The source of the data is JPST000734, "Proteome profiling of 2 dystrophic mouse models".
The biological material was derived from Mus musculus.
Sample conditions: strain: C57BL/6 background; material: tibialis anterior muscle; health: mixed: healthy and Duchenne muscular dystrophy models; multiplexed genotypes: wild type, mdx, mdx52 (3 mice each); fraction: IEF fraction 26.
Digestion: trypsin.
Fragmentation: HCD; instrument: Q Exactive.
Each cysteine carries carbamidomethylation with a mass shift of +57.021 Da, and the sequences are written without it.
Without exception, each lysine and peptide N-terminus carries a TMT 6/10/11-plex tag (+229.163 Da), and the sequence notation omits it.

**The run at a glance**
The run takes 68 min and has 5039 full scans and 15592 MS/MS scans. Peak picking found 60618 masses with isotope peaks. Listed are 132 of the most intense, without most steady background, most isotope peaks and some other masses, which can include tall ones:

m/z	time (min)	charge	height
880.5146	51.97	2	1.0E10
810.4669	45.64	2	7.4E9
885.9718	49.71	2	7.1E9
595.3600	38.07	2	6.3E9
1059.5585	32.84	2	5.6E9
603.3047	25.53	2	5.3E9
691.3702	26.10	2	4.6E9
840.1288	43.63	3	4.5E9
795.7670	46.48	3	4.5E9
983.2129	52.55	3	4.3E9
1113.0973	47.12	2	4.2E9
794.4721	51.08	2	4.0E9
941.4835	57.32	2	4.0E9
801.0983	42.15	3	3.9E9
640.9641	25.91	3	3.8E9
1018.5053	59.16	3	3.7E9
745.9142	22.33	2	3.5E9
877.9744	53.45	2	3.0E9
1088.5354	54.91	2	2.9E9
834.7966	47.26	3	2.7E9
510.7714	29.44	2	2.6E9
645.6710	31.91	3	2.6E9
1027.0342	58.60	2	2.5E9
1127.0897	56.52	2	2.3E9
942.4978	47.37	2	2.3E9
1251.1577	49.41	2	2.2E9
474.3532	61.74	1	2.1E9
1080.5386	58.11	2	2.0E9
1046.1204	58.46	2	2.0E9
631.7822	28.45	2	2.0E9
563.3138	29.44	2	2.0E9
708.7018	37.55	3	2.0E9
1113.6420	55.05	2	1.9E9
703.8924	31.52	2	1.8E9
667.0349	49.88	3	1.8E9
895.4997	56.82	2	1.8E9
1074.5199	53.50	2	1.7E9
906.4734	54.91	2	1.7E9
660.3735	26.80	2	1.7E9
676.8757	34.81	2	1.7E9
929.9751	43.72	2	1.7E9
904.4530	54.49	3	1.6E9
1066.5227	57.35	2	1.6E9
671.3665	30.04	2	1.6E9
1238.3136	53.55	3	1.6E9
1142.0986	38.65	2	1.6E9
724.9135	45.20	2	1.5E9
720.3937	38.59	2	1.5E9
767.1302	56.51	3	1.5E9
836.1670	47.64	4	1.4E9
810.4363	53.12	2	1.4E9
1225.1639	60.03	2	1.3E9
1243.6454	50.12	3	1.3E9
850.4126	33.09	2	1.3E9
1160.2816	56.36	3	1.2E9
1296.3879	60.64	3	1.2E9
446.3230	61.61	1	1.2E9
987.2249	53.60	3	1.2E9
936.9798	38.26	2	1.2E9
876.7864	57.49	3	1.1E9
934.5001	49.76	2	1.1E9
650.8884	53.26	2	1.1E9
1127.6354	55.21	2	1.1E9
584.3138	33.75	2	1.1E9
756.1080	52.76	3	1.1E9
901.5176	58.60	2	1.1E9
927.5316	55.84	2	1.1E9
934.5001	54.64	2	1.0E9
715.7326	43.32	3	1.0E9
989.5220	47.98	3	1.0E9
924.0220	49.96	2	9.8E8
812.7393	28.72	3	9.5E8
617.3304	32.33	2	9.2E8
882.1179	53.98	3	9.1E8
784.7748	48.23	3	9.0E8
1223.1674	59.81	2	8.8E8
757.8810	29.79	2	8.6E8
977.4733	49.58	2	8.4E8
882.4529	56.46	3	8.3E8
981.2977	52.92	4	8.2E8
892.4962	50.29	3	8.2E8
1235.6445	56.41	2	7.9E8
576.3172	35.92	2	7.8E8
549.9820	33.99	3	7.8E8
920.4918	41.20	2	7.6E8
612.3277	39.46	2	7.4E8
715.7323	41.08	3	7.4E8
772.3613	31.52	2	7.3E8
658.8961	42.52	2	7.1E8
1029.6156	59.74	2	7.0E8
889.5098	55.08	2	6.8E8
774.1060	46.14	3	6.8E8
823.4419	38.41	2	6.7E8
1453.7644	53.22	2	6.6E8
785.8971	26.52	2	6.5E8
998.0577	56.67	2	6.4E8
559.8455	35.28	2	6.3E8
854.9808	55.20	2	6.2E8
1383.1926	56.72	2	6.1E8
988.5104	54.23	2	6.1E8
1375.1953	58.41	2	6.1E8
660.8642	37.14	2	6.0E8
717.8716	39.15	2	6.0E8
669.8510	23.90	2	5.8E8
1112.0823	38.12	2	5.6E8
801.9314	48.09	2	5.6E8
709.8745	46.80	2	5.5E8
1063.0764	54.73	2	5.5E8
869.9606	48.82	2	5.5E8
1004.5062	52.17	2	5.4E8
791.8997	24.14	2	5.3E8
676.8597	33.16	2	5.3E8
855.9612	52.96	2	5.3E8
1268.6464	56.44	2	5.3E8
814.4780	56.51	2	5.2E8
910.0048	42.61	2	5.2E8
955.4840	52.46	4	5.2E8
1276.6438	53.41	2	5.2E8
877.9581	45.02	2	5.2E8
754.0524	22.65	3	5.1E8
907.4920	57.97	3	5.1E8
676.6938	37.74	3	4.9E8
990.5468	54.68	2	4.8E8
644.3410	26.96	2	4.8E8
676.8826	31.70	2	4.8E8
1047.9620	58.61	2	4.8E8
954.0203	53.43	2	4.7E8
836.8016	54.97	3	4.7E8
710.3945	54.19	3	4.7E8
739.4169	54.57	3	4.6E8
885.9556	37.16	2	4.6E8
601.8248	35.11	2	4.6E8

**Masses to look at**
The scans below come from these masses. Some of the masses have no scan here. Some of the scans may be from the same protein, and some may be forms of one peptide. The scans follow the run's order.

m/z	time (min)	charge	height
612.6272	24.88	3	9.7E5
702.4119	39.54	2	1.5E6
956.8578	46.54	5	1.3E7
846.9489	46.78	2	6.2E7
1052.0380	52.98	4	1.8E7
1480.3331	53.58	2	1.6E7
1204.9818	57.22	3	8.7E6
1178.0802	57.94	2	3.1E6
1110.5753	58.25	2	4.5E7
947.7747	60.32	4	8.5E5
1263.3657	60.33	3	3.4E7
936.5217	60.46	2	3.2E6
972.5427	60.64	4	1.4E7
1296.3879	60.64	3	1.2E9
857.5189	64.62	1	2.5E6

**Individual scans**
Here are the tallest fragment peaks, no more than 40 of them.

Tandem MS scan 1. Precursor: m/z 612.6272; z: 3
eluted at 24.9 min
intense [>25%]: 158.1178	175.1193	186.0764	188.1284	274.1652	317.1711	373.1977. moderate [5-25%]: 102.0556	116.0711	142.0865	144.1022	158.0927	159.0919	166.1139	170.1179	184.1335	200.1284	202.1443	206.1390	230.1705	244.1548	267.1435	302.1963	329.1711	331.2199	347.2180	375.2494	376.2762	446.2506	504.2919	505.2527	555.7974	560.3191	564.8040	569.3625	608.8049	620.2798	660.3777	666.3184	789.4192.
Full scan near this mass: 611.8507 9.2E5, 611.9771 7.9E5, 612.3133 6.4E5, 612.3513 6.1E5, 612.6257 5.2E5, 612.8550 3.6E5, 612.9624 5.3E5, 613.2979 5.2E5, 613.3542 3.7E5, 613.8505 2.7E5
Fragment matches: 175.12 y1 | 505.25 y4 | 620.28 y5 | 608.80 b8^2 | 666.32 b9^2 | 158.09 y1-NH3 | 569.36 b3-NH3 | 102.06 imm E | 159.09 imm W | 230.17 intact tag
Sequence: SLREEQEDDGSWR
Confidence: 90%
Protein: GRB10-interacting GYF protein 1 (Gigyf1, Q99MR1)

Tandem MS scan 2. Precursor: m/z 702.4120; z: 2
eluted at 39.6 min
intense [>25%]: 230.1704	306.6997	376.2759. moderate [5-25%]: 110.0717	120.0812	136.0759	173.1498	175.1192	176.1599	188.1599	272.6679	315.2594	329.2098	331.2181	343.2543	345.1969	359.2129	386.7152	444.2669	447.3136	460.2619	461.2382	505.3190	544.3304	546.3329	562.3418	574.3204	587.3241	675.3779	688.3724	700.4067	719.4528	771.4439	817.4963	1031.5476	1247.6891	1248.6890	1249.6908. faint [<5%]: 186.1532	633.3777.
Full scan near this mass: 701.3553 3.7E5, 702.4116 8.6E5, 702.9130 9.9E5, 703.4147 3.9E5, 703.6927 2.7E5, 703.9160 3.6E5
Fragment matches: 376.28 y1 | 505.32 y2 | 633.38 y3 | 817.50 y5 | 359.21 b1 | 587.32 b3 | 700.41 b4 | 771.44 b5 | 331.22 a1 | 230.17 intact tag
Sequence: ELDLAQEK
Confidence: 90%
Protein: Phosphatidylinositol-4-phosphate 3-kinase catalytic subunit type 2 beta (Pik3c2b, E9QAN8)

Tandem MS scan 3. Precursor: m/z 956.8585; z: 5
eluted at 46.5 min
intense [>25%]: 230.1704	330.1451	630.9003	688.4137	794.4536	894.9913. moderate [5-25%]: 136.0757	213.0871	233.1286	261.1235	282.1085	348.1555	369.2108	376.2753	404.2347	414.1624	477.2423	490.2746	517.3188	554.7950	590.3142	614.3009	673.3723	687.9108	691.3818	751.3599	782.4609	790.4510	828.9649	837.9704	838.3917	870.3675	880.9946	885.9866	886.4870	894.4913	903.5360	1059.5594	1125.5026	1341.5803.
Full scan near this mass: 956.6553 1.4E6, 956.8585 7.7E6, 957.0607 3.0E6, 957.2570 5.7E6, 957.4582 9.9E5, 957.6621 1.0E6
Fragment matches: 477.24 y4 | 614.30 y5 | 751.36 y6 | 838.39 y7 | 1125.50 y10 | 1341.58 y12 | 404.23 b2 | 517.32 b3 | 691.38 b5 | 790.45 b6 | 903.54 b7 | 630.90 b8^2 | 688.41 b9^2 | 794.45 b11^2 | 837.97 b12^2 | 894.99 b13^2 | 870.37 y16-NH3^2 | 673.37 b5-H2O | 828.96 b12-H2O^2 | 885.99 b13-H2O^2 | 1059.56 b16-H2O^2 | 213.09 DP internal | 233.13 PY-CO internal | 261.12 PY internal | 330.15 PYS-H2O internal | 348.16 PYS internal | 414.16 PDSN internal | 136.08 imm Y | 230.17 intact tag | 886.49 b13-H2O^2 M+1
Sequence: SSISSVLKDPDSNPYSLLDNTESDQTADTDASESHHSTNR as its M+1 isotope
Confidence: 85%
Protein: RNA-binding protein FXR1 (Fxr1, Q61584)

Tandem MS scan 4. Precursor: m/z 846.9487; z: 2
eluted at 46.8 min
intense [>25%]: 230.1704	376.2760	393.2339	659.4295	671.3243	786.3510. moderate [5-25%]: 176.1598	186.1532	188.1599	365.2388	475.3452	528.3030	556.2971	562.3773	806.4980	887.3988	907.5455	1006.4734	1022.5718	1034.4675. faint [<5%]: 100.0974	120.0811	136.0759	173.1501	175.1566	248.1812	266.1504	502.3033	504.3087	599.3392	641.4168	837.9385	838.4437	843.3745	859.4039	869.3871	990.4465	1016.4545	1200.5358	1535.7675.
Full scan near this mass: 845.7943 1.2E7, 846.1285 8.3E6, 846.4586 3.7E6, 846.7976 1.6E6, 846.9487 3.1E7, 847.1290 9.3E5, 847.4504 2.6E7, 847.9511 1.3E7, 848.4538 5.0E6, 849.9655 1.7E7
Fragment matches: 376.28 y1 | 475.35 y2 | 562.38 y3 | 659.43 y4 | 806.50 y5 | 907.55 y6 | 1022.57 y7 | 393.23 b1 | 556.30 b2 | 671.32 b3 | 786.35 b4 | 887.40 b5 | 1034.47 b6 | 641.42 y4-H2O | 869.39 b5-H2O | 1016.45 b6-H2O | 1200.54 b8-H2O | 365.24 a1 | 528.30 a2 | 859.40 a5 | 1006.47 a6 | 837.94 precursor-H2O^2 | 120.08 imm F | 136.08 imm Y | 230.17 intact tag | 838.44 precursor-H2O^2 M+1
Sequence: YYDDTFPSVK
Confidence: 99%
Protein: Coatomer subunit zeta-2 (Copz2, Q9JHH9)

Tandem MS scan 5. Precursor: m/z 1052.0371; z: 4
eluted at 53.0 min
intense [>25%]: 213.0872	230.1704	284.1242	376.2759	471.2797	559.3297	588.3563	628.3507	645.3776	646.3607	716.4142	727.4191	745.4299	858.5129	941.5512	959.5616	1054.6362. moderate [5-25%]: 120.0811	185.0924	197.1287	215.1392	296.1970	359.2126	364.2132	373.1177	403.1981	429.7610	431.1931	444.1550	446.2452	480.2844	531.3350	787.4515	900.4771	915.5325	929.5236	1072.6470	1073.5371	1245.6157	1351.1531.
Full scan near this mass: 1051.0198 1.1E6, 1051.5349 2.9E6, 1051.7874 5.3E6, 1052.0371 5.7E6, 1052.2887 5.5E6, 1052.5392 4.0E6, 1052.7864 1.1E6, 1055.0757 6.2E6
Fragment matches: 376.28 y1 | 588.36 y3 | 645.38 y4 | 716.41 y5 | 787.45 y6 | 929.52 y8 | 900.48 y13^2 | 1351.15 y21^2 | 359.21 b1 | 446.25 b2 | 559.33 b3 | 646.36 b4 | 745.43 b5 | 858.51 b6 | 959.56 b7 | 1072.65 b8 | 628.35 b4-H2O | 727.42 b5-H2O | 941.55 b7-H2O | 1054.64 b8-H2O | 531.34 a3 | 185.09 PD-CO internal | 197.13 LT-H2O internal | 213.09 PD internal | 215.14 LT internal | 284.12 PDA internal | 373.12 PDC internal | 431.19 PDAF internal | 444.16 PDCA internal | 120.08 imm F | 230.17 intact tag
Sequence: ESLSVLTIPDAFPDCALSEEKHECSAAAAGPDK as its M+2 isotope
Confidence: 99%
Protein: Dystonin (Dst, Q91ZU6)

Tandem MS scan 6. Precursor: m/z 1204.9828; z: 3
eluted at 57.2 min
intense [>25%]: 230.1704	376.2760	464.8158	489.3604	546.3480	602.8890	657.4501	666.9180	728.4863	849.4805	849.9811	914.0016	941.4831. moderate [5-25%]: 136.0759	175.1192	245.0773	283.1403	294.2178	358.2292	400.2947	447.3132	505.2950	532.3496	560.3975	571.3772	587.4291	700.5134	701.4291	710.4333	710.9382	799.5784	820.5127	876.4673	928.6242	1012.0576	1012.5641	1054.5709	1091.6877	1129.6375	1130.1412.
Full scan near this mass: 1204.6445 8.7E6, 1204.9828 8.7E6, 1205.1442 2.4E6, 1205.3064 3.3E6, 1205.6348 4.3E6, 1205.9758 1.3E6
Fragment matches: 376.28 y1 | 489.36 y2 | 560.40 y3 | 657.45 y4 | 728.49 y5 | 587.43 b1 | 294.22 b1^2 | 700.51 b2 | 799.58 b3 | 400.29 b3^2 | 928.62 b4 | 464.82 b4^2 | 230.17 intact tag
Sequence: KIVEFLQSFDEITAM(ox)TGDGVNDAPALK
Confidence: 90%
Protein: Sarcoplasmic/endoplasmic reticulum calcium ATPase 2 (Atp2a2, O55143)

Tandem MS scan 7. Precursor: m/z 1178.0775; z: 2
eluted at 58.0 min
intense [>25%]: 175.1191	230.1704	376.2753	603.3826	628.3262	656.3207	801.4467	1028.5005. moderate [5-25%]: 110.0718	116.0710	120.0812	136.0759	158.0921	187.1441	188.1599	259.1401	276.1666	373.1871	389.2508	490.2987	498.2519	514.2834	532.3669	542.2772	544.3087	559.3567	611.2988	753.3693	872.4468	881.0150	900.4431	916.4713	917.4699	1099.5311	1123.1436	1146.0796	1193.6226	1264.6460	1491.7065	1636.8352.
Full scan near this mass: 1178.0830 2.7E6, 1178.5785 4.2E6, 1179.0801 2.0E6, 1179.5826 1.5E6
Fragment matches: 175.12 y1 | 276.17 y2 | 389.25 y3 | 490.30 y4 | 603.38 y5 | 542.28 b4 | 656.32 b5 | 753.37 b6 | 900.44 b7 | 1028.50 b8 | 1099.53 b9 | 158.09 y1-NH3 | 259.14 y2-NH3 | 801.45 y7-CH4SO | 916.47 y8-CH4SO | 514.28 a4 | 628.33 a5 | 872.45 a7 | 1146.08 precursor-CH4SO^2 | 373.19 PFQ internal | 120.08 imm F | 136.08 imm Y | 230.17 intact tag
Sequence: GD(-h2o)GTNPFQAYLDM(ox)DLTLTR
Confidence: 65%
Lower-ranked matches: GDGT(-h2o)NPFQAYLDM(ox)DLTLTR (25%)
Positional isomers that this scan does not fully resolve.
Protein: Reticulon-2 (Rtn2, O70622)

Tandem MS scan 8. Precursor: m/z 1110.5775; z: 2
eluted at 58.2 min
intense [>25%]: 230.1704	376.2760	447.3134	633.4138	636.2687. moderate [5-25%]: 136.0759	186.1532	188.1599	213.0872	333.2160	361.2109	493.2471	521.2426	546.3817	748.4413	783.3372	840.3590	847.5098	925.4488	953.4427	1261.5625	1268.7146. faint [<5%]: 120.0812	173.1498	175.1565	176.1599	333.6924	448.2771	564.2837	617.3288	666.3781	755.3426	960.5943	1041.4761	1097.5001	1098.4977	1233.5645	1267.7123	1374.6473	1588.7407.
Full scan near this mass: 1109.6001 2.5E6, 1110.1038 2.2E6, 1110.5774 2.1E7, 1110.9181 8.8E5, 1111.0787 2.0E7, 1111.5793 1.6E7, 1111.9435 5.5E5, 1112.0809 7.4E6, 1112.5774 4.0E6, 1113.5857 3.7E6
Fragment matches: 376.28 y1 | 447.31 y2 | 546.38 y3 | 633.41 y4 | 748.44 y5 | 847.51 y6 | 960.59 y7 | 1267.71 y10 | 361.21 b1 | 521.24 b2 | 636.27 b3 | 783.34 b4 | 840.36 b5 | 953.44 b6 | 1097.50 b8 | 333.22 a1 | 493.25 a2 | 755.34 a4 | 925.45 a6 | 120.08 imm F | 136.08 imm Y | 230.17 intact tag | 1098.50 b8 M+1 | 1268.71 y10 M+1
Sequence: MCDFGISGYLVDSVAK
Confidence: 99%
Protein: Dual specificity mitogen-activated protein kinase kinase 3 (Map2k3, O09110) (or a close relative)

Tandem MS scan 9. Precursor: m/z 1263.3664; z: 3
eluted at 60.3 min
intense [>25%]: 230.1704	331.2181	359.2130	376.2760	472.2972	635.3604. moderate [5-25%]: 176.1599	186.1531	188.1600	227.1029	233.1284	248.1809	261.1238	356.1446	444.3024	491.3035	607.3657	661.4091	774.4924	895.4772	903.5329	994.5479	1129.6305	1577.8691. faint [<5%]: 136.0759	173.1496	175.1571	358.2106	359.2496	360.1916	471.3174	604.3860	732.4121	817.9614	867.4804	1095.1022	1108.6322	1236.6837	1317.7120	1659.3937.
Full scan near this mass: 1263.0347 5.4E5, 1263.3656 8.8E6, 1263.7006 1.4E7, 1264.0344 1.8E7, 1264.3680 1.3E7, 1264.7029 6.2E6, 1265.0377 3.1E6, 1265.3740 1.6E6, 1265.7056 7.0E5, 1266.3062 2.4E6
Fragment matches: 376.28 y1 | 491.30 y2 | 604.39 y3 | 661.41 y4 | 774.49 y5 | 903.53 y6 | 1129.63 y8 | 1317.71 y10 | 359.21 b1 | 472.30 b2 | 635.36 b3 | 732.41 b4 | 895.48 b5 | 994.55 b6 | 359.25 y1-NH3 | 331.22 a1 | 444.30 a2 | 607.37 a3 | 867.48 a5 | 227.10 PE internal | 233.13 YP-CO internal | 261.12 YP internal | 356.14 PEE internal | 360.19 PYV internal | 136.08 imm Y | 230.17 intact tag
Sequence: EIYPYVIQELRPTLNELGISTPEELGLDK
Confidence: 99%
Protein: Cytochrome c oxidase subunit 5A, mitochondrial (Cox5a, P12787)

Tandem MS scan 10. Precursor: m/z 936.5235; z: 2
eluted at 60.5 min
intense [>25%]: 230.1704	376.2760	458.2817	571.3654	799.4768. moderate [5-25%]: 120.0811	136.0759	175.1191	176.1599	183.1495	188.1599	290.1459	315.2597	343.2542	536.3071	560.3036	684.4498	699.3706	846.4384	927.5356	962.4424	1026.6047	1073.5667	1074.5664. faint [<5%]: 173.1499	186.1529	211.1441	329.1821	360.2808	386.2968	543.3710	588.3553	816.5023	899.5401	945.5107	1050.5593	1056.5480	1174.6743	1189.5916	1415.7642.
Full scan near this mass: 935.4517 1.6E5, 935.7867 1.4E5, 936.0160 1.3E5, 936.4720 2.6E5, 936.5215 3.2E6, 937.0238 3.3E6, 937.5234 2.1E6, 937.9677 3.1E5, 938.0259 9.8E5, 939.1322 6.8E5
Fragment matches: 376.28 y1 | 536.31 y2 | 699.37 y3 | 846.44 y4 | 945.51 y5 | 1073.57 y6 | 343.25 b1 | 458.28 b2 | 571.37 b3 | 684.45 b4 | 799.48 b5 | 927.54 b6 | 1026.60 b7 | 1056.55 y6-NH3 | 315.26 a1 | 543.37 a3 | 899.54 a6 | 120.08 imm F | 136.08 imm Y | 230.17 intact tag | 1074.57 y6 M+1
Sequence: LDLLDQVFYCK
Confidence: 99%
Protein: FYVE, RhoGEF and PH domain-containing protein 4 (Fgd4, Q91ZT5)

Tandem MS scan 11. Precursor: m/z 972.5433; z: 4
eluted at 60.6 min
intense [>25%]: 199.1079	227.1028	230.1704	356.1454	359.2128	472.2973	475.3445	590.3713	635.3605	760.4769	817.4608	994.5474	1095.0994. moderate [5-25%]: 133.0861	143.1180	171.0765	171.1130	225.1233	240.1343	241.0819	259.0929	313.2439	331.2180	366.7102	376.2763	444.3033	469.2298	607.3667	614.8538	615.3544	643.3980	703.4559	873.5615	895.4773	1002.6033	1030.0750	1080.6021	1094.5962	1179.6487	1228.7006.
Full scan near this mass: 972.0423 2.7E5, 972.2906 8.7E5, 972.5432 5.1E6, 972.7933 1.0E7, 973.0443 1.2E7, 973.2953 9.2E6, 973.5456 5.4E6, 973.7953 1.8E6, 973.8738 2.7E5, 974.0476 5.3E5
Compared with scan 9, the neutral mass is about 99.07 Da heavier. Shared peaks include scan 9's b1, b2, b3, b5 and b6. Shifted by that mass: that scan's y1 to 475.34 (y2 here), y2 to 590.37 (y3 here), y3 to 703.46 (y4 here), y4 to 760.48 (y5 here), y5 to 873.56 (y6 here).
Fragment matches: 475.34 y2 | 590.37 y3 | 703.46 y4 | 760.48 y5 | 873.56 y6 | 1002.60 y7 | 1228.70 y9 | 614.85 y9^2 | 359.21 b1 | 472.30 b2 | 635.36 b3 | 895.48 b5 | 994.55 b6 | 817.46 b11^2 | 1030.08 b15^2 | 1094.60 b16^2 | 1179.65 b18^2 | 331.22 a1 | 444.30 a2 | 607.37 a3 | 143.12 LG-CO internal | 171.11 LG internal | 199.11 PT internal | 227.10 PE internal | 241.08 EE-H2O internal | 259.09 EE internal | 356.15 PEE internal | 469.23 PEEL internal | 643.40 GLDK internal | 230.17 intact tag | 615.35 y9^2 M+1 | 1095.10 b16^2 M+1
Sequence: EIYPYVIQELRPTLNELGISTPEELGLDKV
Confidence: 99%
Protein: Cytochrome c oxidase subunit 5A, mitochondrial (Cox5a, P12787)

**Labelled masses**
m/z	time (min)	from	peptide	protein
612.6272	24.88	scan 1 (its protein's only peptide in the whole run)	SLREEQEDDGSWR	Gigyf1 (rests on one peptide)
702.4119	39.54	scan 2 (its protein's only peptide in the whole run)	ELDLAQEK	Pik3c2b (rests on one peptide)
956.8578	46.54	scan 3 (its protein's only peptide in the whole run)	SSISSVLKDPDSNPYSLLDNTESDQTADTDASESHHSTNR as its M+1 isotope	Fxr1 (rests on one peptide)
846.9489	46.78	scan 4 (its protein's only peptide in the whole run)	YYDDTFPSVK	Copz2 (rests on one peptide)
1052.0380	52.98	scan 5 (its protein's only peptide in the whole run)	ESLSVLTIPDAFPDCALSEEKHECSAAAAGPDK as its M+2 isotope	Dst (rests on one peptide)
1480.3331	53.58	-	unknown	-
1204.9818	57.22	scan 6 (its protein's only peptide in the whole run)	KIVEFLQSFDEITAM(ox)TGDGVNDAPALK	Atp2a2 (rests on one peptide)
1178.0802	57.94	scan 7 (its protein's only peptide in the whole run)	GD(-h2o)GTNPFQAYLDM(ox)DLTLTR (site uncertain)	Rtn2 (rests on one peptide)
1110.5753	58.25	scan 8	MCDFGISGYLVDSVAK	Map2k3 (or a close relative)
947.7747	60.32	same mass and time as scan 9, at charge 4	EIYPYVIQELRPTLNELGISTPEELGLDK	Cox5a
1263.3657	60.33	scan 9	EIYPYVIQELRPTLNELGISTPEELGLDK	Cox5a
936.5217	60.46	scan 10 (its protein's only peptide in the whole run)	LDLLDQVFYCK	Fgd4 (rests on one peptide)
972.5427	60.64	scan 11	EIYPYVIQELRPTLNELGISTPEELGLDKV	Cox5a
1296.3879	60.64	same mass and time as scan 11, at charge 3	EIYPYVIQELRPTLNELGISTPEELGLDKV	Cox5a
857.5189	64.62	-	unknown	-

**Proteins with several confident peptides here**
- Scans 9 and 11: 2 peptides of Cytochrome c oxidase subunit 5A, mitochondrial (Cox5a, P12787). These scans cover residues 117-146 of its 146 residues.